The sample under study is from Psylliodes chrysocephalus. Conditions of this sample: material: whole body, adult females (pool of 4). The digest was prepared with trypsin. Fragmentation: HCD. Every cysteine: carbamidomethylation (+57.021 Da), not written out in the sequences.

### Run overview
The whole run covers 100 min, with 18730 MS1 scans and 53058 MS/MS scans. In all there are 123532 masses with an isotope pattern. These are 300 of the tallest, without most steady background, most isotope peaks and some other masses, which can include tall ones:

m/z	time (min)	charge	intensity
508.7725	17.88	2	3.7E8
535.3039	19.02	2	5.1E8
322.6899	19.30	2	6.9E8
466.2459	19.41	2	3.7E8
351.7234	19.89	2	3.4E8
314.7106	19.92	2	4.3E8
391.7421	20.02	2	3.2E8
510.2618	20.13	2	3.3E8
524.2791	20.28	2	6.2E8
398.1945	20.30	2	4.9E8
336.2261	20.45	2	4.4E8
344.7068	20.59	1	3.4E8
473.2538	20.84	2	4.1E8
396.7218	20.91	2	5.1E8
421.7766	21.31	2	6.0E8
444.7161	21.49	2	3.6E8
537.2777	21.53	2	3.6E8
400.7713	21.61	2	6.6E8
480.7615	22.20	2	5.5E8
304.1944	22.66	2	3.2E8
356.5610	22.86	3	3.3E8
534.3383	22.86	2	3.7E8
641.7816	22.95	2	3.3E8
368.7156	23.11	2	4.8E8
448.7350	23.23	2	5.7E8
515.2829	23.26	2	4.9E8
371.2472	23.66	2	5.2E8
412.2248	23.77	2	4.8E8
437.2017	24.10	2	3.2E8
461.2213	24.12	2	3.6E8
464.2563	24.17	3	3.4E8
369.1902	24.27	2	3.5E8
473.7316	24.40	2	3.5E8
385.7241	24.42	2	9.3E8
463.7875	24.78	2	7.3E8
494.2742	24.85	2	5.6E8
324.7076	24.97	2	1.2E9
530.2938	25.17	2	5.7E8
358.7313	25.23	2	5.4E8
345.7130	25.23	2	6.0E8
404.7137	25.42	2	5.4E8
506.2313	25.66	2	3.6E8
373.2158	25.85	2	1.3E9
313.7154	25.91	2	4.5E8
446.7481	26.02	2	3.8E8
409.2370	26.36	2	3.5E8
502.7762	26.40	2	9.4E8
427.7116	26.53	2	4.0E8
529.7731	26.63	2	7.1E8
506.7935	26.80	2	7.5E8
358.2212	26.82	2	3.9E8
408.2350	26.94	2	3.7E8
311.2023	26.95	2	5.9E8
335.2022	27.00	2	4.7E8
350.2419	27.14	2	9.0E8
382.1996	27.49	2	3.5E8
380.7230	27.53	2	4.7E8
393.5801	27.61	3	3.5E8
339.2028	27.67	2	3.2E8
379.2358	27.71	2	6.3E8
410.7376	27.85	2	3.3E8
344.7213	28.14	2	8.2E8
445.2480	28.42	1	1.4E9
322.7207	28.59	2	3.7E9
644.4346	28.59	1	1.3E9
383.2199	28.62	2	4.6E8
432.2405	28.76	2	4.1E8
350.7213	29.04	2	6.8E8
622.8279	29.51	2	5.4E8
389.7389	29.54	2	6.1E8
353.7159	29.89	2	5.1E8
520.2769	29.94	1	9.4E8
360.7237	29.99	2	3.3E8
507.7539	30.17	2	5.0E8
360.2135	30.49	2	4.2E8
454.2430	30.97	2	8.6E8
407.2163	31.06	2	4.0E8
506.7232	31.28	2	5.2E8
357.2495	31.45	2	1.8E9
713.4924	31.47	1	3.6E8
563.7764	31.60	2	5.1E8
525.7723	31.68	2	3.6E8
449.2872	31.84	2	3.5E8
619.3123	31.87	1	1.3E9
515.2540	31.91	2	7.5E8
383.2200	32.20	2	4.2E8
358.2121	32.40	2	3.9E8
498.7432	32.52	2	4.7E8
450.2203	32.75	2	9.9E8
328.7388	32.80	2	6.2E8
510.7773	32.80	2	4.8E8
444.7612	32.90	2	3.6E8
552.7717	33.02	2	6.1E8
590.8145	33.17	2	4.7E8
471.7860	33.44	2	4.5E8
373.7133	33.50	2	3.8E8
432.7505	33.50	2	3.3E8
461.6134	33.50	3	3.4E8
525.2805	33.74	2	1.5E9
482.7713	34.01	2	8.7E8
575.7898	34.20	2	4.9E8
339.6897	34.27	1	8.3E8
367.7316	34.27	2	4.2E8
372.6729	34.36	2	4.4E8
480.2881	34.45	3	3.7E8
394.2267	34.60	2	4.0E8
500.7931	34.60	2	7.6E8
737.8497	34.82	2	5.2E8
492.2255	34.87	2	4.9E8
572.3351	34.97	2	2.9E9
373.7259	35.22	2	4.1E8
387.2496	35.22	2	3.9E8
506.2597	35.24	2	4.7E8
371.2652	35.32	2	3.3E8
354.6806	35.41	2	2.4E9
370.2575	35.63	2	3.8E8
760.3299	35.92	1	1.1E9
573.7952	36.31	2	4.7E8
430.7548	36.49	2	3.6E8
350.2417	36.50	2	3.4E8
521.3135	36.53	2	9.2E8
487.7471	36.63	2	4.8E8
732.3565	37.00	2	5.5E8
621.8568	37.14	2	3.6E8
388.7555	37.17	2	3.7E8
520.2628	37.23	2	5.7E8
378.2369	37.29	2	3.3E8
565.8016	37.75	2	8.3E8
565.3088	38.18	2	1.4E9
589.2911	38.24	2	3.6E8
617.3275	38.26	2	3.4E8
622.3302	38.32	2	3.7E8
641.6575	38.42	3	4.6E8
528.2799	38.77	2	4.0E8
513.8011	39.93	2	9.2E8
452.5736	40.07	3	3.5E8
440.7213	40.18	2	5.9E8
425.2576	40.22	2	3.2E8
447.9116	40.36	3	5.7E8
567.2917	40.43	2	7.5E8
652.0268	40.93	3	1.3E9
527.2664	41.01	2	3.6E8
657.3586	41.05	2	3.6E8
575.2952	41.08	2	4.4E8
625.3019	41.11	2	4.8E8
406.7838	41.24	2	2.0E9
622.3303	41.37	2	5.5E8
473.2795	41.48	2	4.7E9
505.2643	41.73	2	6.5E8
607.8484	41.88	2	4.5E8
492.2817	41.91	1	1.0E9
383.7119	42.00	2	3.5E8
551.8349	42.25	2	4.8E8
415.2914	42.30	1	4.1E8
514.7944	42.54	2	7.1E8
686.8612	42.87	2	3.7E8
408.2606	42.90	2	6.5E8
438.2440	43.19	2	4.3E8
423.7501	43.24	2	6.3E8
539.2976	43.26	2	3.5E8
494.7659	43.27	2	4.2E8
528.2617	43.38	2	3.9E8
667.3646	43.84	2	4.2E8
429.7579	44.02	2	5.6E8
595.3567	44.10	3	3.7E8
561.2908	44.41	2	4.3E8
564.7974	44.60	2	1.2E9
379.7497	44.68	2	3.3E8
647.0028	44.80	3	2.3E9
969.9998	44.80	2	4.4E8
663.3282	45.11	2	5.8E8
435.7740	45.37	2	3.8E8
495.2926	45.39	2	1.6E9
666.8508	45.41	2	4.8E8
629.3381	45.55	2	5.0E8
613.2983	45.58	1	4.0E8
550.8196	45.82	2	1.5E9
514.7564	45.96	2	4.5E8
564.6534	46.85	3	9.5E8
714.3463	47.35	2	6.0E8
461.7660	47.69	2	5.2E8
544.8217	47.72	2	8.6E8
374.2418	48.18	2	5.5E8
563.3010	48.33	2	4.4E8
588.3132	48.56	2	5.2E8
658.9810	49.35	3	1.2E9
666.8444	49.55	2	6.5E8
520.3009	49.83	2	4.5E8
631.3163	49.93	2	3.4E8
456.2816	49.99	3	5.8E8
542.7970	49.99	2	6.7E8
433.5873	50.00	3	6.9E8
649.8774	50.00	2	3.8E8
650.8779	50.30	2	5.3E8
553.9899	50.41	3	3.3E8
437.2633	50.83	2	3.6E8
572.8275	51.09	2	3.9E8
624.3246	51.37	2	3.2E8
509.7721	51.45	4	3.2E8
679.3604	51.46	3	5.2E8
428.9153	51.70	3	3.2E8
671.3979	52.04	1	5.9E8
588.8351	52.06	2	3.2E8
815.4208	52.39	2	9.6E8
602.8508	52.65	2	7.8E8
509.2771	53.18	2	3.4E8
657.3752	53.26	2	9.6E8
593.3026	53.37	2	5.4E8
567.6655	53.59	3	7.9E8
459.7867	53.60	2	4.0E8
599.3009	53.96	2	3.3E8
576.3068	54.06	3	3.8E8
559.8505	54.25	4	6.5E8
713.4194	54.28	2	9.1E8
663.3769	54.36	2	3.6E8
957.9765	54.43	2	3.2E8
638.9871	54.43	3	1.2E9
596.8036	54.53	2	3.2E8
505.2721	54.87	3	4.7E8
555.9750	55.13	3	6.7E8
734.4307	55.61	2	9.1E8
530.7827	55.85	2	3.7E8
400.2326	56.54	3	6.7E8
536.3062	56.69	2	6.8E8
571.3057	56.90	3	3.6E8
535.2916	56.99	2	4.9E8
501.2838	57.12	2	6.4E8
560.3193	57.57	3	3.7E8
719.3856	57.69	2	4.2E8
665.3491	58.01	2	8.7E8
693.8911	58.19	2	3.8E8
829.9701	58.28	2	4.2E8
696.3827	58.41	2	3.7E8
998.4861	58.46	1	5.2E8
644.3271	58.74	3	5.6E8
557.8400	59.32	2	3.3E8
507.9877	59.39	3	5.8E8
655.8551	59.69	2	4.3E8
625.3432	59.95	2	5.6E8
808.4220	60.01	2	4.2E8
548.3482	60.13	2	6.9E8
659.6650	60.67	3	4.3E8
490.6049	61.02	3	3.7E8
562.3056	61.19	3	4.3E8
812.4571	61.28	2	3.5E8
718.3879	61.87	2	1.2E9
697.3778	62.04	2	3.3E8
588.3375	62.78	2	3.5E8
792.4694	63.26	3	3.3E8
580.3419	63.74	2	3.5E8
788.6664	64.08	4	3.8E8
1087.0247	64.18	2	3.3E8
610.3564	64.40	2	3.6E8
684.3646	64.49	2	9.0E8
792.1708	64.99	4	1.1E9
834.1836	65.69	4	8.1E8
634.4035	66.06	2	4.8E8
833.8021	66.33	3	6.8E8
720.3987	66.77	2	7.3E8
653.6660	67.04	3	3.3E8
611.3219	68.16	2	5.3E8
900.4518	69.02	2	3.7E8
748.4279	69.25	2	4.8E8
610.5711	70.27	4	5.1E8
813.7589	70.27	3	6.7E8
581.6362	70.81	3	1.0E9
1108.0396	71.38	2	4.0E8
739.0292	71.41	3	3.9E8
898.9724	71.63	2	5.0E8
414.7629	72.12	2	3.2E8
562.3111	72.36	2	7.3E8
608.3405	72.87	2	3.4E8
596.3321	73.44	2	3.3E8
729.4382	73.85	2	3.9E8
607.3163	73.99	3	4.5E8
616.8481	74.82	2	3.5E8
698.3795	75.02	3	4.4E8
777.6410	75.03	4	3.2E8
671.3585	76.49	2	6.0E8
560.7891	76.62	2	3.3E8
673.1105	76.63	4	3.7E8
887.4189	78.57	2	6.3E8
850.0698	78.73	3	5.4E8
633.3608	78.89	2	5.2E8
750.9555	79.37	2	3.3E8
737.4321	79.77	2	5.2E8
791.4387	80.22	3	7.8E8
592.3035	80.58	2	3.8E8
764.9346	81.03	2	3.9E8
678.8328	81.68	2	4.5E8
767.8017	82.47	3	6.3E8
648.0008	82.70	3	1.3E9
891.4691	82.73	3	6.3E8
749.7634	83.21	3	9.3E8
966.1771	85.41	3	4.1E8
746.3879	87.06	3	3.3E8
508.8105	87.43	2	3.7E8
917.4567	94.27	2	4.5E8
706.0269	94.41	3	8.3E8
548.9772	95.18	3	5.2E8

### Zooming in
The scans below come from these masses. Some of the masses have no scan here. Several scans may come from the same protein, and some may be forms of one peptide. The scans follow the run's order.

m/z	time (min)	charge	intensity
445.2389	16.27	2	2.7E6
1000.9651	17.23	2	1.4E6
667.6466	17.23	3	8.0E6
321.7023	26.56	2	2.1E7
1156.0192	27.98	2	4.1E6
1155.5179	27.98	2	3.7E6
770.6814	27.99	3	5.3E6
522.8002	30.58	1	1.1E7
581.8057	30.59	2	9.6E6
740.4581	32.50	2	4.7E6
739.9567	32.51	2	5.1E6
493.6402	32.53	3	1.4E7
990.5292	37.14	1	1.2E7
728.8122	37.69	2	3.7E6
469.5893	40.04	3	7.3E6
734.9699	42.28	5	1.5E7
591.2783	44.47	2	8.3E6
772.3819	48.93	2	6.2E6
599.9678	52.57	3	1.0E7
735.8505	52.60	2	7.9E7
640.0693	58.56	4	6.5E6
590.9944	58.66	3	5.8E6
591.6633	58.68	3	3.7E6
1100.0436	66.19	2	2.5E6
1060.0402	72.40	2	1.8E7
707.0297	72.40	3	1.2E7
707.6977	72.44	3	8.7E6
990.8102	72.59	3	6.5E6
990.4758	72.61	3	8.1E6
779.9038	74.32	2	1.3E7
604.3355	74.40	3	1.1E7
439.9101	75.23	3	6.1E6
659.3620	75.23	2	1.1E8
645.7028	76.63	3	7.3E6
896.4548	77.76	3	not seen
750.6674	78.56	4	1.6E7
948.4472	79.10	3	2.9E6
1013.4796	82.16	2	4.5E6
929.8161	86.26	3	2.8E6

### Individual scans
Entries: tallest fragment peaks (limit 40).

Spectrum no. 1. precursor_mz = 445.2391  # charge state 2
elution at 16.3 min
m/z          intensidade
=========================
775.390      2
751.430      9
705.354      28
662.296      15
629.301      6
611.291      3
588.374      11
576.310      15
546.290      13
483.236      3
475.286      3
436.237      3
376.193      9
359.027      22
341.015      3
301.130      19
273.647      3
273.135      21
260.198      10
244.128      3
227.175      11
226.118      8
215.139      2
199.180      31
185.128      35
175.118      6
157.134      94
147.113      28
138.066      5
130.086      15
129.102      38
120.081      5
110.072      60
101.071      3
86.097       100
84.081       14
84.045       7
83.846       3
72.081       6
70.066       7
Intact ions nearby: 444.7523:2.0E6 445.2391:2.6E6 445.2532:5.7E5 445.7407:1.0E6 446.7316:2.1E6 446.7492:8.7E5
Identified fragments: 175.118 y1 +R, 376.193 y3 +NS, 576.310 y5 +SI, 705.354 y6 +E, 185.128 b2 +AI, 157.134 a2, 436.237 prec-H2O++, 84.045 immonium E-H2O, 86.097 immonium L/I
Plausible peptides:
1. AIESINSR (strong)
Source protein: Large ribosomal subunit protein eL30 (PSYICH_LOCUS120, A0A9P0G3Q3)
Likely also present: HYISQIK, charge 2, m/z 444.75; its peaks: 147.113 y1, 260.198 y2, 301.130 b2, 475.286 y4, 588.374 y5, 629.301 b5, 751.430 y6

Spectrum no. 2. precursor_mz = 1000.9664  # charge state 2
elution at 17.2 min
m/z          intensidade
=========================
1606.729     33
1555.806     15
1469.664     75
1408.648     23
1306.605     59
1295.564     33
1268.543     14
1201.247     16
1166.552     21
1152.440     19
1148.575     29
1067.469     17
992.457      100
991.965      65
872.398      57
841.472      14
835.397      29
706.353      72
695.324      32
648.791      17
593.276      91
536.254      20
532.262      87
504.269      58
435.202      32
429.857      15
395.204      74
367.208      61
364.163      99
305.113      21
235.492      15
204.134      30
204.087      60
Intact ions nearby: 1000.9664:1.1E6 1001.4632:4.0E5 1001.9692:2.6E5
Identified fragments: 204.134 y2 +GK, 364.163 y3 +C, 435.202 y4 +A, 536.254 y5 +T, 593.276 y6 +G, 706.353 y7 +L, 835.397 y8 +E, 1306.605 y13, 1469.664 y14 +Y, 1606.729 y15 +H, 872.398 y16++ +H, 395.204 b4, 532.262 b5 +H, 695.324 b6 +Y, 1067.469 b10, 1295.564 b12 +VE, 1408.648 b13 +L, 367.208 a4, 504.269 a5, 991.965 prec-H2O++, 992.457 prec-NH3++
Plausible peptides:
1. TGVHHYSGNNVELGTACGK (very strong)
Source protein: Large ribosomal subunit protein eL30 (PSYICH_LOCUS120, A0A9P0G3Q3)

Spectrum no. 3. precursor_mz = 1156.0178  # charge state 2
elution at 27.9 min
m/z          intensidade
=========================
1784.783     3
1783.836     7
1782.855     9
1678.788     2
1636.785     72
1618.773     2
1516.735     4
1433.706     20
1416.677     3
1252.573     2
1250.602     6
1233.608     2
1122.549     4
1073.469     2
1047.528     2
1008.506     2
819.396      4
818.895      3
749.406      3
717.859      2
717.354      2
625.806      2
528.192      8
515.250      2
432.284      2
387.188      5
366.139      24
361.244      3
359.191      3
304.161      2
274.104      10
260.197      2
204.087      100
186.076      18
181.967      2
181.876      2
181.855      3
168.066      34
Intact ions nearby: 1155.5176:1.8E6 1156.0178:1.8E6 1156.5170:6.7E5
Identified fragments: 260.197 y2 +LK, 361.244 y3 +T, 432.284 y4 +A, 1047.528 y9, 274.104 b3 +SDA, 387.188 b4 +I, 515.250 b5 +Q, 1073.469 b10, 359.191 a4, 168.066 HexNAc-2H2O, 186.076 HexNAc-H2O, 204.087 HexNAc, 366.139 HexHexNAc, 528.192 Hex2HexNAc, 717.354 Y0++, 818.895 Y1++, 1433.706 Y0, 1636.785 Y1, 1782.855 Y1+Fuc, 717.859 Y0++ iso1, 819.396 Y1++ iso1
Plausible peptides:
1. SDAIQNCVN[Glycan:HexNAc2Hex2Fuc1]ATLK at M+1 (strong)
Source protein: Uncharacterized protein (PSYICH_LOCUS5165, A0A9P0CR19)

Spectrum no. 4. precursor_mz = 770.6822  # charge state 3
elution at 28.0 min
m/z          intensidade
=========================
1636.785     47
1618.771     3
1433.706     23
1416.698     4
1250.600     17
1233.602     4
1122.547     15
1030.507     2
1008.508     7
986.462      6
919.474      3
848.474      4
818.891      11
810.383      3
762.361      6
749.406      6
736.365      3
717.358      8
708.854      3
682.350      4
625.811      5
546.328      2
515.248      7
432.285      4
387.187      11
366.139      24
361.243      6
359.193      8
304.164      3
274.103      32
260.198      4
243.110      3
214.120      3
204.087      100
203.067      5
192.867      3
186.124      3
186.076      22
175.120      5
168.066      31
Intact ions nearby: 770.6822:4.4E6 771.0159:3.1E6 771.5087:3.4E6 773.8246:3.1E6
Identified fragments: 260.198 y2 +LK, 361.243 y3 +T, 432.285 y4 +A, 546.328 y5 +N, 919.474 y8 +NCV, 203.067 b2 +SD, 274.103 b3 +A, 387.187 b4 +I, 515.248 b5 +Q, 1030.507 y9-NH3, 359.193 a4, 168.066 HexNAc-2H2O, 186.076 HexNAc-H2O, 204.087 HexNAc, 366.139 HexHexNAc, 717.358 Y0++, 818.891 Y1++, 1433.706 Y0, 1636.785 Y1, 186.124 internal VN-CO, 214.120 internal VN, 243.110 internal QN
Plausible peptides:
1. SDAIQNCVNATLK, glycosylated (about 876 Da of glycan, composition uncertain) (strong)
Source protein: Uncharacterized protein (PSYICH_LOCUS5165, A0A9P0CR19)

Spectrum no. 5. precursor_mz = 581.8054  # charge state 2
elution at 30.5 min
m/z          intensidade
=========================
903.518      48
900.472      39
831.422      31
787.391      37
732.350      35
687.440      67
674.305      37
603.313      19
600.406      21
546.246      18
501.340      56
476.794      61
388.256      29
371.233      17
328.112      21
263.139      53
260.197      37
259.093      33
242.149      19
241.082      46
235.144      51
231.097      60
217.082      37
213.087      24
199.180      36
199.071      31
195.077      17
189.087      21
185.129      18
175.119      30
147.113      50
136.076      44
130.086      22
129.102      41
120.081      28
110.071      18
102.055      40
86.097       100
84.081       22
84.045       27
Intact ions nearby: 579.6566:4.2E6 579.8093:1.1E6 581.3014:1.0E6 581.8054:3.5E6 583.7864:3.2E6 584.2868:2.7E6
Identified fragments: 175.119 y1 +R, 546.246 y4 +CPN, 674.305 y5 +Q, 787.391 y6 +L, 900.472 y7 +L, 263.139 b2 +VY, 235.144 a2, 84.045 immonium Q-NH3, 86.097 immonium L/I, 136.076 immonium Y
Plausible peptides:
1. VYLLQCPNR (very strong)
Source protein: Chitin-binding type-2 domain-containing protein (PSYICH_LOCUS1062, A0A9P0G6R5)

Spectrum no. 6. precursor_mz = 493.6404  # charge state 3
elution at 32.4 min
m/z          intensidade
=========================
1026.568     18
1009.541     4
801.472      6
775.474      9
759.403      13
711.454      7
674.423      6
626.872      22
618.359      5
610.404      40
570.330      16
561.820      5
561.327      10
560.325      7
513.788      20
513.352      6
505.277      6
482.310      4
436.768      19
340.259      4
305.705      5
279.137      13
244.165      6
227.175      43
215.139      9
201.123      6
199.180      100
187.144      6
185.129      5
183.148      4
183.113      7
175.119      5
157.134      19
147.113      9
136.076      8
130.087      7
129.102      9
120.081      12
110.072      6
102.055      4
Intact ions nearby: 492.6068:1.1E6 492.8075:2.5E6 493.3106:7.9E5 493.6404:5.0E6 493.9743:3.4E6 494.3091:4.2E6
Identified fragments: 147.113 y1 +K, 513.352 y4 +PLR, 610.404 y5 +P, 305.705 y5++, 711.454 y6 +T, 1026.568 y9 +SNN, 513.788 y9++, 570.330 y10++ +I, 626.872 y11++ +I, 227.175 b2 +LI, 340.259 b3 +I, 129.102 y1-H2O, 130.087 y1-NH3, 1009.541 y9-NH3, 505.277 y9-NH3++, 561.327 y10-H2O++, 561.820 y10-NH3++, 618.359 y11-NH3++, 199.180 a2, 183.113 internal IS-H2O, 201.123 internal IS
Plausible peptides:
1. LIIISNNTPPLRK (very strong)
Source protein: Large ribosomal subunit protein eL30 (PSYICH_LOCUS120, A0A9P0G3Q3)

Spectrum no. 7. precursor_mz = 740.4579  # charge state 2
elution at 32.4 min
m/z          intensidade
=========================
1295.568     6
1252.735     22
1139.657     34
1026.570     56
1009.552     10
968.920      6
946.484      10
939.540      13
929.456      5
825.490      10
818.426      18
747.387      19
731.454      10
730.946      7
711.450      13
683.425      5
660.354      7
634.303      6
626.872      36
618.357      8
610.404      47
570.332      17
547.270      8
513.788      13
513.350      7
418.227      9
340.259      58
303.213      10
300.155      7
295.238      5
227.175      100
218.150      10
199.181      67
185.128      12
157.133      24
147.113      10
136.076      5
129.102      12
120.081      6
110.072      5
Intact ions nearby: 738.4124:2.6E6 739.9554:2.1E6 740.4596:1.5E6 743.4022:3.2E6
Identified fragments: 147.113 y1 +K, 303.213 y2 +R, 513.350 y4 +PL, 610.404 y5 +P, 711.450 y6 +T, 825.490 y7 +N, 939.540 y8 +N, 1026.570 y9 +S, 513.788 y9++, 1139.657 y10 +I, 570.332 y10++, 1252.735 y11 +I, 626.872 y11++, 227.175 b2 +LI, 340.259 b3 +I, 129.102 y1-H2O, 618.357 y11-NH3++, 199.181 a2, 730.946 prec-H2O++, 731.454 prec-H2O++ iso1
Plausible peptides:
1. LIIISNNTPPLRK at M+1 (very strong)
Source protein: Large ribosomal subunit protein eL30 (PSYICH_LOCUS120, A0A9P0G3Q3)

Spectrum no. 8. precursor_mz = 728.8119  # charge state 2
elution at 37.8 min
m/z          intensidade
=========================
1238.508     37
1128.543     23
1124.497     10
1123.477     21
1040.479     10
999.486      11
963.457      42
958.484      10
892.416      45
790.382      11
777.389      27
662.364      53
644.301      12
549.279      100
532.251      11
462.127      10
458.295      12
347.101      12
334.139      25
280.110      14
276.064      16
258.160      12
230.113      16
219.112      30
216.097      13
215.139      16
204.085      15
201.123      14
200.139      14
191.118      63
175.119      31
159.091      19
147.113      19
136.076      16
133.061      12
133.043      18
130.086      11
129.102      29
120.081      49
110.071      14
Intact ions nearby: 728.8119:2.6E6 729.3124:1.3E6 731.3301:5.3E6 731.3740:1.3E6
Identified fragments: 175.119 y1 +R, 549.279 y4 +PNY, 662.364 y5 +L, 777.389 y6 +D, 892.416 y7 +D, 963.457 y8 +A, 1123.477 y9 +C, 1238.508 y10 +D, 219.112 b2 +AF, 334.139 b3 +D, 532.251 y4-NH3, 191.118 a2, 276.064 internal DC, 347.101 internal DCA, 462.127 internal DCAD, 120.081 immonium F, 133.043 immonium C(cam), 136.076 immonium Y
Plausible peptides:
1. AFDCADDLPNYR (very strong)
Source protein: Chitin-binding type-2 domain-containing protein (PSYICH_LOCUS1062, A0A9P0G6R5)

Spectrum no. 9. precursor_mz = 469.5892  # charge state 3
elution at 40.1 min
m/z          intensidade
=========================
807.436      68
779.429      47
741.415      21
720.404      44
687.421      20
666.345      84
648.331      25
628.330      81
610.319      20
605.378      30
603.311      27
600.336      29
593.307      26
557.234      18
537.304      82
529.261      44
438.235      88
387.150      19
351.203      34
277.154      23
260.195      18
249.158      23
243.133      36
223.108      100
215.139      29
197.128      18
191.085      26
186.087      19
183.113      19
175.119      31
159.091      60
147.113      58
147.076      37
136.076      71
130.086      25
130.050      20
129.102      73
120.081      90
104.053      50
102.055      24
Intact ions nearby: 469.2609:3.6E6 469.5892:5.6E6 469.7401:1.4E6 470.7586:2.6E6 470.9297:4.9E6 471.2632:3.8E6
Identified fragments: 147.113 y1 +K, 351.203 y3 +GF, 438.235 y4 +S, 537.304 y5 +V, 666.345 y6 +E, 779.429 y7 +L, 529.261 b5, 628.330 b6 +V, 741.415 b7 +L, 129.102 y1-H2O, 130.086 y1-NH3, 277.154 y2-NH3, 648.331 y6-H2O, 610.319 b6-H2O, 600.336 a6, 215.139 internal LE-CO, 243.133 internal LE, 387.150 internal DDGV, 102.055 immonium E, 120.081 immonium F
Plausible peptides:
1. KIDDGVLEVSGFK (very strong)
Source protein: La protein (PSYICH_LOCUS9032, A0A9P0GGI2)

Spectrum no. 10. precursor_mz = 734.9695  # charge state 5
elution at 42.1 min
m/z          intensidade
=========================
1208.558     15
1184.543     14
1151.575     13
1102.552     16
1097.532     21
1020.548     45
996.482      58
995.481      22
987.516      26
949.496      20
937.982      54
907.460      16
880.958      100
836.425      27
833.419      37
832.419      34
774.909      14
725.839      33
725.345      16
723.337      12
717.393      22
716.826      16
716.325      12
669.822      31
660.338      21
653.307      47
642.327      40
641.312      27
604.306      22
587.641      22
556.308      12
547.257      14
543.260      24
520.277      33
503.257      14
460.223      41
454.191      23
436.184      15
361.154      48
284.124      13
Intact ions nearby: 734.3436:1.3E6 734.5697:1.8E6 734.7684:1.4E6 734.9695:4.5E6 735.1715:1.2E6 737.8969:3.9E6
Identified fragments: no ion series assigned
Plausible peptides: unknown

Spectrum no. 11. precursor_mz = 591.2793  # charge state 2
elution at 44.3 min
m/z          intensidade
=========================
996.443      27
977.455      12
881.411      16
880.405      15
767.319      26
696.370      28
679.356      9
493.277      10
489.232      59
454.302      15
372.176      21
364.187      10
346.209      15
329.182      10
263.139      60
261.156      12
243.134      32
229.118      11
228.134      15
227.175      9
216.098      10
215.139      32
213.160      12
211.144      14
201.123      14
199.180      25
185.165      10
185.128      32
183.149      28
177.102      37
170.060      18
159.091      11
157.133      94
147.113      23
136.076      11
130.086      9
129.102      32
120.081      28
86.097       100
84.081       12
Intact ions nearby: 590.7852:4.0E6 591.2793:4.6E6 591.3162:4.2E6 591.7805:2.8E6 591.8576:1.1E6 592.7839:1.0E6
Identified fragments: 147.113 y1 +K, 261.156 y2 +N, 767.319 y6, 880.405 y7 +L, 977.455 y8 +P, 489.232 y8++, 129.102 y1-H2O, 130.086 y1-NH3, 177.102 a2, 84.081 immonium K-NH3, 86.097 immonium L/I, 120.081 immonium F
Plausible peptides:
1. GFPLDEDFNK (very strong)
Source protein: La protein (PSYICH_LOCUS9032, A0A9P0GGI2)
Likely also present: ALDSDWFAQK, charge 2, m/z 590.79; its peaks: 185.128 b2, 346.209 y3, 493.277 y4, 679.356 y5, 881.411 y7, 996.443 y8

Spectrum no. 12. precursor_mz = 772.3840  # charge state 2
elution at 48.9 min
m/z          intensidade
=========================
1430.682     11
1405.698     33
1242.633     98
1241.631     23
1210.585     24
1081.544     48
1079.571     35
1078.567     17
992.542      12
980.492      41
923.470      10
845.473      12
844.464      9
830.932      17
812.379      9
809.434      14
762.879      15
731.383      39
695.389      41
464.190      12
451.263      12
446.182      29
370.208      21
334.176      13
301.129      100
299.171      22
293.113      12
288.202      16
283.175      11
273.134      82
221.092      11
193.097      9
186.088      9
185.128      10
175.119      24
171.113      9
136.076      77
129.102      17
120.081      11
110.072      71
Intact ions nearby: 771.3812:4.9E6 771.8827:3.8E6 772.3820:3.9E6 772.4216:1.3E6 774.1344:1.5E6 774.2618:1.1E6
Identified fragments: 175.119 y1 +R, 288.202 y2 +L, 451.263 y3 +Y, 695.389 y5 +PF, 809.434 y6 +N, 923.470 y7 +N, 980.492 y8 +G, 1081.544 y9 +T, 1210.585 y10 +E, 1430.682 y12 +GY, 171.113 b2 +IG, 334.176 b3 +Y, 120.081 immonium F, 136.076 immonium Y
Plausible peptides:
1. IGYETGNNPFYLR (very strong)
Source protein: Large ribosomal subunit protein uL15m (PSYICH_LOCUS8606, A0A9P0D053)

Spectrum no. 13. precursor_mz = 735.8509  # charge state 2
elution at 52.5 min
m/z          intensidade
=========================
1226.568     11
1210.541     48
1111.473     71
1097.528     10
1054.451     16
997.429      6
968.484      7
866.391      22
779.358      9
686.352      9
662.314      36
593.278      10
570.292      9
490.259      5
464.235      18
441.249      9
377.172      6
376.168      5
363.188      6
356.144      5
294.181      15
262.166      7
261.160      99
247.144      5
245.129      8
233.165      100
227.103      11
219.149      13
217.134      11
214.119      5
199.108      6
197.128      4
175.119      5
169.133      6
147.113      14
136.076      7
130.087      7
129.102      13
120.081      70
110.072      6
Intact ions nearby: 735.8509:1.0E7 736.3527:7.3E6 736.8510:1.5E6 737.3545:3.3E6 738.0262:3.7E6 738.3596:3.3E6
Identified fragments: 147.113 y1 +K, 294.181 y2 +F, 441.249 y3 +F, 570.292 y4 +E, 968.484 y8, 1097.528 y9 +E, 1226.568 y10 +E, 662.314 y11++ +P, 245.129 b2 +FP, 129.102 y1-H2O, 130.087 y1-NH3, 217.134 a2, 356.144 internal PEE, 120.081 immonium F
Plausible peptides:
1. FPEENNAVEFFK (very strong)
Source protein: La protein (PSYICH_LOCUS9032, A0A9P0GGI2)

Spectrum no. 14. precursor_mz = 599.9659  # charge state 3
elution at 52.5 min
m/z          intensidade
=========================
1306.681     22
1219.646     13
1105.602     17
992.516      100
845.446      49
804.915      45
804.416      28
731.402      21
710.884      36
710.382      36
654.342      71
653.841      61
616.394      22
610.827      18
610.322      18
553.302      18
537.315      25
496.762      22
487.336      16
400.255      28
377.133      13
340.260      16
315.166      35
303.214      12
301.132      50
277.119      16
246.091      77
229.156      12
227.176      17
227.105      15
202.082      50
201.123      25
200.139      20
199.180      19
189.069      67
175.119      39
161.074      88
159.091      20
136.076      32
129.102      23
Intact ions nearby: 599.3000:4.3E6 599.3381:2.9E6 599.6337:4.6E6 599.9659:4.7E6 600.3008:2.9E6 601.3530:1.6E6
Identified fragments: no ion series assigned
Plausible peptides: not identified

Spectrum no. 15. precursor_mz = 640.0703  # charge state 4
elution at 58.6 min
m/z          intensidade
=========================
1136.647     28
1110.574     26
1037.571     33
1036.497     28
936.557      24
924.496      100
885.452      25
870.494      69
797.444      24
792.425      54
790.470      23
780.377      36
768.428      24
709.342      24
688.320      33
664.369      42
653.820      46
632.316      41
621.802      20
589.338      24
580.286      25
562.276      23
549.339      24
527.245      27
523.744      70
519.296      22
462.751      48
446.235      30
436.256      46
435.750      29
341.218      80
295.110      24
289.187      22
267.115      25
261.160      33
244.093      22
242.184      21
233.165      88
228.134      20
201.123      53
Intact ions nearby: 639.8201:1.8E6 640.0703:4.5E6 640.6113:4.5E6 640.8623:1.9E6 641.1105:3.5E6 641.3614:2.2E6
Identified fragments: 289.187 y3 +AAK, 436.256 y4 +F, 549.339 y5 +I, 664.369 y6 +D, 792.425 y8 +GA, 1036.497 y10 +DE, 261.160 b2 +LF, 653.820 b11++, 780.377 b21+++, 201.123 y2-NH3, 233.165 a2, 244.093 internal GAD, 341.218 internal VQL
Plausible peptides:
1. LFPDQHHFGVQLTDEGADIFAAK at M+1 (strong)
Source protein: Large ribosomal subunit protein uL15m (PSYICH_LOCUS8606, A0A9P0D053)

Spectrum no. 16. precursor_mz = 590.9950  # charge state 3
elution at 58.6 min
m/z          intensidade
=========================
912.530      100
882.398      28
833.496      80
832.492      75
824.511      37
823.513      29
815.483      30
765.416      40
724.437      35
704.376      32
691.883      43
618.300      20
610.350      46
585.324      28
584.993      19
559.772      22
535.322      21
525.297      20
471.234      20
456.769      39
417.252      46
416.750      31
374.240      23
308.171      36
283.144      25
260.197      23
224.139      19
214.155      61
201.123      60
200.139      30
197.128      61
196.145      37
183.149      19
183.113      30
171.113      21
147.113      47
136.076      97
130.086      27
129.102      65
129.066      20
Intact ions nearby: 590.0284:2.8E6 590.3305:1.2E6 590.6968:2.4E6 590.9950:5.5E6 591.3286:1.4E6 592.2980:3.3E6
Identified fragments: 147.113 y1 +K, 260.197 y2 +L, 374.240 y3 +N, 815.483 y7, 912.530 y8 +P, 456.769 y8++, 525.297 y9++ +H, 610.350 y11++ +GL, 691.883 y12++ +Y, 765.416 y13++ +F, 129.102 y1-H2O, 130.086 y1-NH3, 224.139 b2-H2O, 704.376 b6-H2O, 214.155 a2, 584.993 prec-H2O+++, 585.324 prec-NH3+++, 171.113 internal GL, 308.171 internal GLH, 471.234 internal YGLH, 136.076 immonium Y
Plausible peptides:
1. QIFYGLHPGWVVNLK (very strong)
Source protein: Large ribosomal subunit protein uL15m (PSYICH_LOCUS8606, A0A9P0D053)

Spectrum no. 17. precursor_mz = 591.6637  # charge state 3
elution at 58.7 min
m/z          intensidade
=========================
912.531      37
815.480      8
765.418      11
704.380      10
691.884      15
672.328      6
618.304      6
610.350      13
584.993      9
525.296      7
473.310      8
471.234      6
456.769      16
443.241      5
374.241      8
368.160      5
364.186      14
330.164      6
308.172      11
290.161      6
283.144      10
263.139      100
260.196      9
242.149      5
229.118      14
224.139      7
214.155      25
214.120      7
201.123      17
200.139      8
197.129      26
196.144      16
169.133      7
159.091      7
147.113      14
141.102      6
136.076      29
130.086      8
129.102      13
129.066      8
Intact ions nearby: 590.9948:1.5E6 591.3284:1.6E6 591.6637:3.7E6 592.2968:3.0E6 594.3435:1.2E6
Identified fragments: 147.113 y1 +K, 260.196 y2 +L, 374.241 y3 +N, 473.310 y4 +V, 815.480 y7 +GWV, 912.531 y8 +P, 456.769 y8++, 525.296 y9++ +H, 610.350 y11++ +GL, 691.884 y12++ +Y, 765.418 y13++ +F, 242.149 b2 +QI, 129.102 y1-H2O, 130.086 y1-NH3, 224.139 b2-H2O, 704.380 b6-H2O, 214.155 a2, 584.993 prec-H2O+++, 214.120 internal VN, 308.172 internal GLH, 368.160 internal FYG, 471.234 internal YGLH, 136.076 immonium Y, 159.091 immonium W
Plausible peptides:
1. QIFYGLHPGWVVNLK at M+2 (very strong)
Source protein: Large ribosomal subunit protein uL15m (PSYICH_LOCUS8606, A0A9P0D053)

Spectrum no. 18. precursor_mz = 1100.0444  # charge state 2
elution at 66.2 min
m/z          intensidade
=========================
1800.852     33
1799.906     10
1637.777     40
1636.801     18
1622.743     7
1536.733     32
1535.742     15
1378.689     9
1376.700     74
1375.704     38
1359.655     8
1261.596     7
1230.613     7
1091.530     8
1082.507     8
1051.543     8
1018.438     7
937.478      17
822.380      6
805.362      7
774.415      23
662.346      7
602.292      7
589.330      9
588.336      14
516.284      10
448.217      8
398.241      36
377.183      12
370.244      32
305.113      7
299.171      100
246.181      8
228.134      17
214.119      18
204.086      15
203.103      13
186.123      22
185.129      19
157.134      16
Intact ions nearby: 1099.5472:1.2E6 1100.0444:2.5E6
Identified fragments: 246.181 y2 +VK, 588.336 y5 +NDI, 774.415 y6 +W, 937.478 y7 +Y, 1375.704 y11, 1535.742 y12 +C, 1636.801 y13 +T, 185.129 b2 +AL, 299.171 b3 +N, 398.241 b4 +V, 662.346 b6 +YT, 822.380 b7 +C, 805.362 b7-NH3, 157.134 a2, 370.244 a4, 186.123 internal NV-CO, 214.119 internal NV, 228.134 internal LN, 377.183 internal NVY, 602.292 internal PNNLY, 1376.700 y11 iso1, 1536.733 y12 iso1
Plausible peptides:
1. ALNVYTCPNNLYWNDIVK at M+2 (weak)
2. ALNVYTCPNN[Deamidated]LYWNDIVK at M+1 (very weak)
3. ALNVYTCPN[Deamidated]NLYWNDIVK at M+1 (very weak)
Either deamidation, or the instrument picked a heavier isotope.
Source protein: Chitin-binding type-2 domain-containing protein (PSYICH_LOCUS1062, A0A9P0G6R5)

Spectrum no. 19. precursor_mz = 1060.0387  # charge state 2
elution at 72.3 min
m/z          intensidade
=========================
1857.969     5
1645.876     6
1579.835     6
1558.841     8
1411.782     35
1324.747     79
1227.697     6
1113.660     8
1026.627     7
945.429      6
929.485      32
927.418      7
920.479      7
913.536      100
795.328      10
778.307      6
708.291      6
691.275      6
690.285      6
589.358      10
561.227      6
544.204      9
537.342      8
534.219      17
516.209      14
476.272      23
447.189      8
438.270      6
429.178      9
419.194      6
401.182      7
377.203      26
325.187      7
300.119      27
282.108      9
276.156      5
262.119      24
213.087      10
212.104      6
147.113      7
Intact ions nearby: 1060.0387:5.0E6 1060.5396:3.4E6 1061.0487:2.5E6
Identified fragments: 147.113 y1 +K, 276.156 y2 +E, 377.203 y3 +T, 476.272 y4 +V, 589.358 y5 +I, 913.536 y8 +PNL, 1026.627 y9 +I, 1113.660 y10 +S, 1227.697 y11 +N, 1324.747 y12 +P, 1411.782 y13 +S, 1558.841 y14 +F, 1645.876 y15 +S, 1857.969 y17 +PD, 929.485 y17++, 262.119 b2 +FN, 561.227 b5 +PDS, 708.291 b6 +F, 795.328 b7 +S, 920.479 y17-H2O++, 544.204 b5-NH3, 690.285 b6-H2O, 691.275 b6-NH3, 778.307 b7-NH3, 212.104 internal NP, 213.087 internal PD, 282.108 internal PDS-H2O, 300.119 internal PDS, 325.187 internal IPN, 419.194 internal SFSP, 438.270 internal IPNL, 447.189 internal PDSF, 534.219 internal PDSFS, 537.342 internal PNLIV
Plausible peptides:
1. FNPDSFSPNSIPNLIVTEK (very strong)
Source protein: Uncharacterized protein (PSYICH_LOCUS5165, A0A9P0CR19)

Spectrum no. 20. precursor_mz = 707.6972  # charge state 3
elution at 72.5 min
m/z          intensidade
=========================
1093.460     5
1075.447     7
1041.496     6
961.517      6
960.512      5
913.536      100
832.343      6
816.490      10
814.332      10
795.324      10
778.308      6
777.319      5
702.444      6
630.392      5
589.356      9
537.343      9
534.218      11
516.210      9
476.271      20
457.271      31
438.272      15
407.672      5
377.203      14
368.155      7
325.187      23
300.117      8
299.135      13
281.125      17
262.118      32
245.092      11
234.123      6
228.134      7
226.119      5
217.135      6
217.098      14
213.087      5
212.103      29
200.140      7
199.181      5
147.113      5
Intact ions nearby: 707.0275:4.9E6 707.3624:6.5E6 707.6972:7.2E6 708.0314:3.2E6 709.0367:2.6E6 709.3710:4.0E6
Identified fragments: 147.113 y1 +K, 377.203 y3 +TE, 476.271 y4 +V, 589.356 y5 +I, 702.444 y6 +L, 816.490 y7 +N, 913.536 y8 +P, 457.271 y8++, 262.118 b2 +FN, 795.324 b7, 1093.460 b10 +PNS, 245.092 b2-NH3, 777.319 b7-H2O, 778.308 b7-NH3, 1075.447 b10-H2O, 234.123 a2, 200.140 internal NL-CO, 212.103 internal NP, 213.087 internal PD, 228.134 internal NL, 281.125 internal SPN-H2O, 299.135 internal SPN, 300.117 internal PDS, 325.187 internal IPN, 438.272 internal IPNL, 534.218 internal PDSFS, 537.343 internal PNLIV
Plausible peptides:
1. FNPDSFSPNSIPNLIVTEK at M+2 (very strong)
Source protein: Uncharacterized protein (PSYICH_LOCUS5165, A0A9P0CR19)

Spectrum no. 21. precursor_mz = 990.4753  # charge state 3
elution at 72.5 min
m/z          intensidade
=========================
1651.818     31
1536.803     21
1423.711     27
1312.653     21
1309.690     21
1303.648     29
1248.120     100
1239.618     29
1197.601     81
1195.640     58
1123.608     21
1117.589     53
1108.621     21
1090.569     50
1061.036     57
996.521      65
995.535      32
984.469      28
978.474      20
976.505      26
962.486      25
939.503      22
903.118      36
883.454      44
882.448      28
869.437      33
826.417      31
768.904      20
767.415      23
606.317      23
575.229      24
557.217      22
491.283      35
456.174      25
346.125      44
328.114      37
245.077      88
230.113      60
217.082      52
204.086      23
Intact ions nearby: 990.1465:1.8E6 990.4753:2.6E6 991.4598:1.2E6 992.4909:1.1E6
Identified fragments: 491.283 y4, 606.317 y5 +D, 962.486 y8 +NEL, 1090.569 y9 +K, 1423.711 y12 +DAF, 1536.803 y13 +I, 768.904 y13++, 1651.818 y14 +D, 826.417 y14++, 939.503 y16++ +LI, 996.521 y17++ +N, 1061.036 y18++ +E, 1117.589 y19++ +L, 1197.601 y20++ +C, 1248.120 y21++ +T, 245.077 b2 +DE, 346.125 b3 +T, 575.229 b5 +QT, 1239.618 y21-NH3++, 1303.648 y22-NH3++, 328.114 b3-H2O, 456.174 b4-H2O, 557.217 b5-H2O, 217.082 a2, 984.469 prec-NH3+++, 230.113 internal TQ
Plausible peptides:
1. DETQTCLENLIDIDAFKNELDESKK at M+1 (very strong)
Source protein: Uncharacterized protein (PSYICH_LOCUS5165, A0A9P0CR19)

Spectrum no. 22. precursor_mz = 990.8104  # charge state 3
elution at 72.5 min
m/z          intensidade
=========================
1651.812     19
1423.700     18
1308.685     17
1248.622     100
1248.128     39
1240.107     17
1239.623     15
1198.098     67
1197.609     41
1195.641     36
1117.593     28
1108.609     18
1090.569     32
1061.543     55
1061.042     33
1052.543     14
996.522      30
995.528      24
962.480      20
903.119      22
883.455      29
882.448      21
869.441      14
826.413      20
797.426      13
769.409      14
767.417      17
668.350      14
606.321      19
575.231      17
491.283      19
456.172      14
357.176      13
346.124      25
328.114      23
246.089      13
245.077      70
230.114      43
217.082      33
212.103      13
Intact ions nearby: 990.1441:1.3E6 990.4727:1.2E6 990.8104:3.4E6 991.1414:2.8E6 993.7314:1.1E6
Identified fragments: 491.283 y4, 606.321 y5 +D, 962.480 y8 +NEL, 1090.569 y9 +K, 1308.685 y11 +AF, 1423.700 y12 +D, 1651.812 y14 +DI, 826.413 y14++, 996.522 y17++ +NLI, 1061.042 y18++ +E, 1117.593 y19++ +L, 1197.609 y20++ +C, 1248.128 y21++ +T, 245.077 b2 +DE, 346.124 b3 +T, 575.231 b5 +QT, 1052.543 y18-NH3++, 1239.623 y21-NH3++, 328.114 b3-H2O, 456.172 b4-H2O, 217.082 a2, 212.103 internal TQ-H2O, 230.114 internal TQ, 357.176 internal LEN, 1061.543 y18++ iso1, 1248.622 y21++ iso1
Plausible peptides:
1. DETQTCLENLIDIDAFKNELDESKK at M+2 (very strong)
Source protein: Uncharacterized protein (PSYICH_LOCUS5165, A0A9P0CR19)

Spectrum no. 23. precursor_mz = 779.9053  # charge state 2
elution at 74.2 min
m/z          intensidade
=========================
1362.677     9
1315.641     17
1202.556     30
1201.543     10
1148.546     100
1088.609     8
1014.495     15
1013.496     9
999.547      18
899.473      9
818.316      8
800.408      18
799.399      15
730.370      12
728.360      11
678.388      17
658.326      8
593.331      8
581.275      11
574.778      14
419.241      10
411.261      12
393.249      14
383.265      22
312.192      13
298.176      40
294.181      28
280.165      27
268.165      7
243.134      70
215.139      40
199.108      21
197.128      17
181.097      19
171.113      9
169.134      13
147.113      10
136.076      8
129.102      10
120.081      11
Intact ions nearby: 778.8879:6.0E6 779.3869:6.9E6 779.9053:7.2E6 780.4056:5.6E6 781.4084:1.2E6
Identified fragments: 147.113 y1 +K, 593.331 y5, 1148.546 y10, 574.778 y10++, 1362.677 y12 +TI, 730.370 y13++ +P, 197.128 b2 +VP, 298.176 b3 +T, 411.261 b4 +I, 129.102 y1-H2O, 280.165 b3-H2O, 393.249 b4-H2O, 169.134 a2, 383.265 a4, 294.181 internal PTI-H2O, 312.192 internal PTI, 120.081 immonium F
Plausible peptides:
1. VPTIPDLDDFDALK (strong)
Source protein: Uncharacterized protein (PSYICH_LOCUS5165, A0A9P0CR19)

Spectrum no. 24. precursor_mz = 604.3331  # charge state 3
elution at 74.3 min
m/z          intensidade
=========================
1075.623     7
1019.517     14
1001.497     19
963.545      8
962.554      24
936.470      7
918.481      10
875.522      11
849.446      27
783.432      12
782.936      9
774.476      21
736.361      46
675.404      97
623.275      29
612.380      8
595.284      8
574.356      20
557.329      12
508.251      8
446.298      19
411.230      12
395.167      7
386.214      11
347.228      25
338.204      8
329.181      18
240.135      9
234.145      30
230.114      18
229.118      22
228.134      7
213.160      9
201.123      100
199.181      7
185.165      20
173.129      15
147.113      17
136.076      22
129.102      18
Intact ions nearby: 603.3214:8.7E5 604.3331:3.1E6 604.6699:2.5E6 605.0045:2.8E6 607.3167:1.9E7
Identified fragments: 147.113 y1 +K, 234.145 y2 +S, 347.228 y3 +L, 446.298 y4 +V, 574.356 y5 +Q, 675.404 y6 +T, 338.204 y6++, 774.476 y7 +V, 875.522 y8 +T, 962.554 y9 +S, 1075.623 y10 +L, 229.118 b2 +DL, 623.275 b5 +QEH, 736.361 b6 +I, 849.446 b7 +L, 936.470 b8 +S, 129.102 y1-H2O, 557.329 y5-NH3, 782.936 y14-H2O++, 783.432 y14-NH3++, 1019.517 b9-H2O, 201.123 a2, 329.181 a3, 595.284 a5, 185.165 internal VL-CO, 213.160 internal VL, 228.134 internal QV, 230.114 internal TQ, 395.167 internal QEH, 508.251 internal LQEH
Plausible peptides:
1. DLQEHILSTVTQVLSK (very strong)
Source protein: Enhancer of mRNA-decapping protein 4 (PSYICH_LOCUS10924, A0A9P0CY00)

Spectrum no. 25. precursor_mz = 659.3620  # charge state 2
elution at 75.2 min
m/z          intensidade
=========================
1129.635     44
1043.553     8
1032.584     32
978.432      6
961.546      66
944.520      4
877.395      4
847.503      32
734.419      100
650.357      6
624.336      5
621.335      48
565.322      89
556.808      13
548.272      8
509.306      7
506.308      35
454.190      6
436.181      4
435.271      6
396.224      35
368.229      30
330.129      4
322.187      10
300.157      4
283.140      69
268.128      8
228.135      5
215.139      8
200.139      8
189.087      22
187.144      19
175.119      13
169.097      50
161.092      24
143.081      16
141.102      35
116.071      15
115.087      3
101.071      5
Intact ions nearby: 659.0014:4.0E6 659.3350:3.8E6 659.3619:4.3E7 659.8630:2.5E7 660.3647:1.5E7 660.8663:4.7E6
Identified fragments: 175.119 y1 +R, 322.187 y2 +F, 435.271 y3 +L, 506.308 y4 +A, 621.335 y5 +D, 734.419 y6 +I, 847.503 y7 +I, 961.546 y8 +N, 1032.584 y9 +A, 1129.635 y10 +P, 565.322 y10++, 189.087 b2 +ST, 944.520 y8-NH3, 556.808 y10-NH3++, 268.128 b3-H2O, 454.190 b5-NH3, 161.092 a2, 650.357 prec-H2O++, 141.102 internal PA-CO, 169.097 internal PA, 200.139 internal NI-CO, 228.135 internal NI, 283.140 internal PAN, 300.157 internal IDA, 396.224 internal PANI, 509.306 internal PANII, 624.336 internal PANIID
Plausible peptides:
1. STPANIIDALFR (very strong)
Source protein: Uncharacterized protein (PSYICH_LOCUS5165, A0A9P0CR19)

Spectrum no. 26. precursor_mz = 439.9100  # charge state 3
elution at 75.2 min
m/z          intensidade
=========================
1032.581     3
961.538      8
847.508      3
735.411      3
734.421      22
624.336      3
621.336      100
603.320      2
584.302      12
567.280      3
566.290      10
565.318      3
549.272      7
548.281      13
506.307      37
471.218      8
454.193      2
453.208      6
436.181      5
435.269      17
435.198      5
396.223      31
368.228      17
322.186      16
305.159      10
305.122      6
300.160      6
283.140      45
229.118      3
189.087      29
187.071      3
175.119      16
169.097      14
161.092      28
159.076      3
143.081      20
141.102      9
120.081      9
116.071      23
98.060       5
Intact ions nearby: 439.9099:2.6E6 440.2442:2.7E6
The same neutral mass as scan 25, in a different charge state and at about the same time. Shared peaks include that scan's y3, y4, y5, y6, y7, y8, y9 and y10++.
Identified fragments: 175.119 y1 +R, 322.186 y2 +F, 435.269 y3 +L, 506.307 y4 +A, 621.336 y5 +D, 734.421 y6 +I, 847.508 y7 +I, 961.538 y8 +N, 1032.581 y9 +A, 565.318 y10++ +P, 189.087 b2 +ST, 471.218 b5 +PAN, 584.302 b6 +I, 305.159 y2-NH3, 603.320 y5-H2O, 453.208 b5-H2O, 454.193 b5-NH3, 566.290 b6-H2O, 567.280 b6-NH3, 161.092 a2, 141.102 internal PA-CO, 159.076 internal DA-CO, 169.097 internal PA, 187.071 internal DA, 229.118 internal ID, 283.140 internal PAN, 396.223 internal PANI, 624.336 internal PANIID, 120.081 immonium F
Plausible peptides:
1. STPANIIDALFR (very strong)
Source protein: Uncharacterized protein (PSYICH_LOCUS5165, A0A9P0CR19)

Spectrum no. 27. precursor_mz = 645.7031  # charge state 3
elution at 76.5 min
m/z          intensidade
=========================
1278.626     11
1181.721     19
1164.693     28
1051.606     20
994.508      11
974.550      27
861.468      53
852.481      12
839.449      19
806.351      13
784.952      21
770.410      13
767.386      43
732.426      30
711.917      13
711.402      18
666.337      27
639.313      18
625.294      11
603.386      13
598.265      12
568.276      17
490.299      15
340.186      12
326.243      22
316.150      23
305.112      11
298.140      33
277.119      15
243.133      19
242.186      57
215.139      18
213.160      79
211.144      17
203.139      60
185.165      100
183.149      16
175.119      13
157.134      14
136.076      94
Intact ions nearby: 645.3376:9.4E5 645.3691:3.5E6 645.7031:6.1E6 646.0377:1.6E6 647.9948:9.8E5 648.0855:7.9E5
Identified fragments: 203.139 y2 +AL, 770.410 y6, 861.468 y14++, 213.160 b2 +VI, 326.243 b3 +L, 1051.606 b9, 1164.693 b10 +L, 784.952 b13++ +KEF, 185.165 a2, 183.149 internal PL-CO, 211.144 internal PL, 215.139 internal LE-CO, 242.186 internal LK, 243.133 internal LE, 277.119 internal EF, 340.186 internal PLE, 568.276 internal KEFY, 136.076 immonium Y
Plausible peptides:
1. VILKPLEEELKEFYAL at M+1 (strong)
Source protein: Large ribosomal subunit protein uL15m (PSYICH_LOCUS8606, A0A9P0D053)

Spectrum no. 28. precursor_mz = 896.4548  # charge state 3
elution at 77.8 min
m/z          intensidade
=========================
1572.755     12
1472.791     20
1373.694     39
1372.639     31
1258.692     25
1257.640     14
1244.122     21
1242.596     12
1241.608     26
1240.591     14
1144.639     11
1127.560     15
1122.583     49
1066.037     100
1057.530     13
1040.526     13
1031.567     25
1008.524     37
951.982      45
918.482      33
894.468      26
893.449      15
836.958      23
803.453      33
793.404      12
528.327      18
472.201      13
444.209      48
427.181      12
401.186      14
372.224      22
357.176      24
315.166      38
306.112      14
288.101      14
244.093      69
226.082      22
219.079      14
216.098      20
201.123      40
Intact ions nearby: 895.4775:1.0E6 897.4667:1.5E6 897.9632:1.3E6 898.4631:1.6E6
Identified fragments: 372.224 y3 +PQK, 528.327 y4 +R, 803.453 y6 +FQ, 918.482 y7 +D, 1031.567 y8 +I, 1144.639 y9 +L, 1258.692 y10 +N, 1472.791 y12 +VD, 836.958 y14++ +SI, 894.468 y15++ +D, 951.982 y16++ +D, 1008.524 y17++ +I, 1066.037 y18++ +D, 1122.583 y19++ +I, 1244.122 y21++ +NE, 201.123 b2 +SI, 315.166 b3 +N, 444.209 b4 +E, 1057.530 y18-NH3++, 427.181 b4-NH3, 216.098 internal NE-CO, 226.082 internal NE-H2O, 244.093 internal NE, 357.176 internal INE, 472.201 internal NEID
Plausible peptides:
1. SINEIDIDDSIVDNLIDFQRPQK (very strong)
Source protein: Enhancer of mRNA-decapping protein 4 (PSYICH_LOCUS10924, A0A9P0CY00)

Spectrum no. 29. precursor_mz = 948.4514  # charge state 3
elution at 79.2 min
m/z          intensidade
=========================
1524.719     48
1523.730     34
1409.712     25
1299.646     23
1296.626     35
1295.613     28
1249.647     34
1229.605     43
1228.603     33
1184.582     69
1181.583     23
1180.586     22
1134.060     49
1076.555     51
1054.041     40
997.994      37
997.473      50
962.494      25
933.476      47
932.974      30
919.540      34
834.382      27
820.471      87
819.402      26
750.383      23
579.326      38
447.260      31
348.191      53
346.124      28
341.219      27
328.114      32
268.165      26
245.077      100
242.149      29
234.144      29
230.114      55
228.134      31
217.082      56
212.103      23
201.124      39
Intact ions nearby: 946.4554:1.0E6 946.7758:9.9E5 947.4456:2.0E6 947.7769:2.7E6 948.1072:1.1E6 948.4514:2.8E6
Identified fragments: 234.144 y2 +SK, 834.382 y7, 962.494 y8 +K, 1180.586 y10 +AF, 1295.613 y11 +D, 1523.730 y13 +DI, 932.974 y16++ +N[Deamidated]LI, 997.473 y17++ +E, 1054.041 y18++ +L, 1134.060 y19++ +C, 1184.582 y20++ +T, 245.077 b2 +DE, 346.124 b3 +T, 328.114 b3-H2O, 217.082 a2, 212.103 internal TQ-H2O, 230.114 internal TQ, 933.476 y16++ iso1, 1181.583 y10 iso1, 1296.626 y11 iso1
Plausible peptides:
1. DETQTCLEN[Deamidated]LIDIDAFKNELDESK at M+2 (strong)
Source protein: Uncharacterized protein (PSYICH_LOCUS5165, A0A9P0CR19)

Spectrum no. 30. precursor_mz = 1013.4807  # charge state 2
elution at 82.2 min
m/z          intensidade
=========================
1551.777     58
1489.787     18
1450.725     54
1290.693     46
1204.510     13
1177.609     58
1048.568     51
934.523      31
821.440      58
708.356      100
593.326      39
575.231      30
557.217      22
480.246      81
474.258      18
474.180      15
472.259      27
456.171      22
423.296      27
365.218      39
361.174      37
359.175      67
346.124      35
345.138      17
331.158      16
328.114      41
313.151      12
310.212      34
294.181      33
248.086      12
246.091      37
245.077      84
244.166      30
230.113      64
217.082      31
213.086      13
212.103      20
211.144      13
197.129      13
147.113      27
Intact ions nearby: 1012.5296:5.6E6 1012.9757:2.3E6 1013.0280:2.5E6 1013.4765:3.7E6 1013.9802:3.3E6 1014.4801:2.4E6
Identified fragments: 147.113 y1 +K, 294.181 y2 +F, 365.218 y3 +A, 480.246 y4 +D, 593.326 y5 +I, 708.356 y6 +D, 821.440 y7 +I, 934.523 y8 +L, 1048.568 y9 +N, 1177.609 y10 +E, 1290.693 y11 +L, 1450.725 y12 +C, 1551.777 y13 +T, 245.077 b2 +DE, 346.124 b3 +T, 474.180 b4 +Q, 575.231 b5 +T, 1204.510 b10, 328.114 b3-H2O, 456.171 b4-H2O, 557.217 b5-H2O, 217.082 a2, 212.103 internal TQ-H2O, 230.113 internal TQ, 313.151 internal TQT-H2O, 331.158 internal TQT
Plausible peptides:
1. DETQTCLENLIDIDAFK at M+1 (very strong)
Source protein: Uncharacterized protein (PSYICH_LOCUS5165, A0A9P0CR19)

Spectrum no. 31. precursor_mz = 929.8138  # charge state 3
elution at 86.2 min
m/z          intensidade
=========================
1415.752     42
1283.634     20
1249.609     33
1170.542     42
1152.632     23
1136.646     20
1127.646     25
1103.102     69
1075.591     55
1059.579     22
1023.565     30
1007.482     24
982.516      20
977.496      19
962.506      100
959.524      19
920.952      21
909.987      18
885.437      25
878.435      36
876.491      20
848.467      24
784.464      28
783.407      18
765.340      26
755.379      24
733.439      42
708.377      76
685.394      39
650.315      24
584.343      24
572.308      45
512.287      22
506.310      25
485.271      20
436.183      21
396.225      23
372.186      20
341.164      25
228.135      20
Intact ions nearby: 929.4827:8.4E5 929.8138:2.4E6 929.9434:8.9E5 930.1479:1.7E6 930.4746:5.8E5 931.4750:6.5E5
Identified fragments: 436.183 y3 +CEK, 650.315 y5 +TL, 765.340 y6 +D, 878.435 y7 +L, 977.496 y8 +V, 1249.609 y11 +GSQ, 876.491 b8, 1023.565 b9 +F, 512.287 b9++, 1136.646 b10 +L, 1059.579 b20-H2O++, 372.186 internal GSQV
Plausible peptides:
1. HSPLVLTQFLAESLGSQVLDTLCEK at M+2 (moderate)
2. HSPLVLTQFLAESLGSQ[Deamidated]VLDTLCEK at M+1 (very weak)
Either deamidation, or the instrument picked a heavier isotope.
Source protein: Histone-lysine N-methyltransferase (PSYICH_LOCUS9084, A0A9P0GFK5)

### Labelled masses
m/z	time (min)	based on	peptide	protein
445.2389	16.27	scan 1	AIESINSR	Large ribosomal subunit protein eL30 (A0A9P0G3Q3)
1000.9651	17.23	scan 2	TGVHHYSGNNVELGTACGK	Large ribosomal subunit protein eL30 (A0A9P0G3Q3)
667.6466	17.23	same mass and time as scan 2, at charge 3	TGVHHYSGNNVELGTACGK	Large ribosomal subunit protein eL30 (A0A9P0G3Q3)
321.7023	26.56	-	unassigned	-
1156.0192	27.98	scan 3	SDAIQNCVN[Glycan:HexNAc2Hex2Fuc1]ATLK at M+1	Uncharacterized protein (A0A9P0CR19)
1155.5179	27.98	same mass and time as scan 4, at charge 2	SDAIQNCVNATLK, glycosylated (about 876 Da of glycan, composition uncertain)	Uncharacterized protein (A0A9P0CR19)
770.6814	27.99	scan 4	SDAIQNCVNATLK with an N-glycan of about 876 Da, composition not settled	Uncharacterized protein (A0A9P0CR19)
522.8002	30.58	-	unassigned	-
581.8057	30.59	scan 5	VYLLQCPNR	Chitin-binding type-2 domain-containing protein (A0A9P0G6R5)
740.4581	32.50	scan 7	LIIISNNTPPLRK at M+1	Large ribosomal subunit protein eL30 (A0A9P0G3Q3)
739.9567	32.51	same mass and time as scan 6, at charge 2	LIIISNNTPPLRK	Large ribosomal subunit protein eL30 (A0A9P0G3Q3)
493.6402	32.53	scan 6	LIIISNNTPPLRK	Large ribosomal subunit protein eL30 (A0A9P0G3Q3)
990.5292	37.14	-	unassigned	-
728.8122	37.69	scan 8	AFDCADDLPNYR	Chitin-binding type-2 domain-containing protein (A0A9P0G6R5)
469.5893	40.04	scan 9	KIDDGVLEVSGFK	La protein (A0A9P0GGI2)
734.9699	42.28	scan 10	unassigned	-
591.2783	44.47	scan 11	GFPLDEDFNK	La protein (A0A9P0GGI2)
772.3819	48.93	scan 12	IGYETGNNPFYLR	Large ribosomal subunit protein uL15m (A0A9P0D053)
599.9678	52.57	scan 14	unassigned	-
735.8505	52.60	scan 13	FPEENNAVEFFK	La protein (A0A9P0GGI2)
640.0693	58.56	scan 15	LFPDQHHFGVQLTDEGADIFAAK at M+1	Large ribosomal subunit protein uL15m (A0A9P0D053)
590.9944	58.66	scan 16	QIFYGLHPGWVVNLK	Large ribosomal subunit protein uL15m (A0A9P0D053)
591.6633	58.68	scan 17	QIFYGLHPGWVVNLK at M+2	Large ribosomal subunit protein uL15m (A0A9P0D053)
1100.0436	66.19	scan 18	ALNVYTCPNNLYWNDIVK at M+2 (uncertain)	Chitin-binding type-2 domain-containing protein (A0A9P0G6R5)
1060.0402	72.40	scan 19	FNPDSFSPNSIPNLIVTEK	Uncharacterized protein (A0A9P0CR19)
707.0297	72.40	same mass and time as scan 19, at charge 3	FNPDSFSPNSIPNLIVTEK	Uncharacterized protein (A0A9P0CR19)
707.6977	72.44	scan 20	FNPDSFSPNSIPNLIVTEK at M+2	Uncharacterized protein (A0A9P0CR19)
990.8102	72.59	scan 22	DETQTCLENLIDIDAFKNELDESKK at M+2	Uncharacterized protein (A0A9P0CR19)
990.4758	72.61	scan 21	DETQTCLENLIDIDAFKNELDESKK at M+1	Uncharacterized protein (A0A9P0CR19)
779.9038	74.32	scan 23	VPTIPDLDDFDALK	Uncharacterized protein (A0A9P0CR19)
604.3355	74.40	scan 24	DLQEHILSTVTQVLSK	Enhancer of mRNA-decapping protein 4 (A0A9P0CY00)
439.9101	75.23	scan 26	STPANIIDALFR	Uncharacterized protein (A0A9P0CR19)
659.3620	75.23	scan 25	STPANIIDALFR	Uncharacterized protein (A0A9P0CR19)
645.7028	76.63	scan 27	VILKPLEEELKEFYAL at M+1	Large ribosomal subunit protein uL15m (A0A9P0D053)
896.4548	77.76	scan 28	SINEIDIDDSIVDNLIDFQRPQK	Enhancer of mRNA-decapping protein 4 (A0A9P0CY00)
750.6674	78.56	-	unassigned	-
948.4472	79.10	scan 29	DETQTCLEN[Deamidated]LIDIDAFKNELDESK at M+2	Uncharacterized protein (A0A9P0CR19)
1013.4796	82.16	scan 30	DETQTCLENLIDIDAFK at M+1	Uncharacterized protein (A0A9P0CR19)
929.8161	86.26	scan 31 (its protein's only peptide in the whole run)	HSPLVLTQFLAESLGSQVLDTLCEK at M+2 (uncertain)	Histone-lysine N-methyltransferase (A0A9P0GFK5) (rests on one peptide)

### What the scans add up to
- Scans 1, 2, 6 and 7: 3 peptides of Large ribosomal subunit protein eL30 (PSYICH_LOCUS120, A0A9P0G3Q3). These scans cover residues 10-17, 45-57 and 69-87 of its 116 residues.
- Scans 3, 4, 19, 20, 21, 22, 23, 25, 26, 29 and 30: 7 peptides of Uncharacterized protein (PSYICH_LOCUS5165, A0A9P0CR19). These scans cover residues 19-32, 52-76, 155-186 and 208-219 of its 231 residues.
- Scans 5, 8 and 18: 3 peptides of Chitin-binding type-2 domain-containing protein (PSYICH_LOCUS1062, A0A9P0G6R5). These scans cover residues 27-38, 54-71 and 117-125 of its 257 residues.
- Scans 9, 11 and 13: 3 peptides of La protein (PSYICH_LOCUS9032, A0A9P0GGI2). These scans cover residues 109-118 and 265-289 of its 344 residues.
- Scans 12, 15, 16, 17 and 27: 4 peptides of Large ribosomal subunit protein uL15m (PSYICH_LOCUS8606, A0A9P0D053). These scans cover residues 61-73, 125-147, 259-273 and 276-291 of its 291 residues.
- Scans 24 and 28: 2 peptides of Enhancer of mRNA-decapping protein 4 (PSYICH_LOCUS10924, A0A9P0CY00). These scans cover residues 526-548 and 706-721 of its 1074 residues.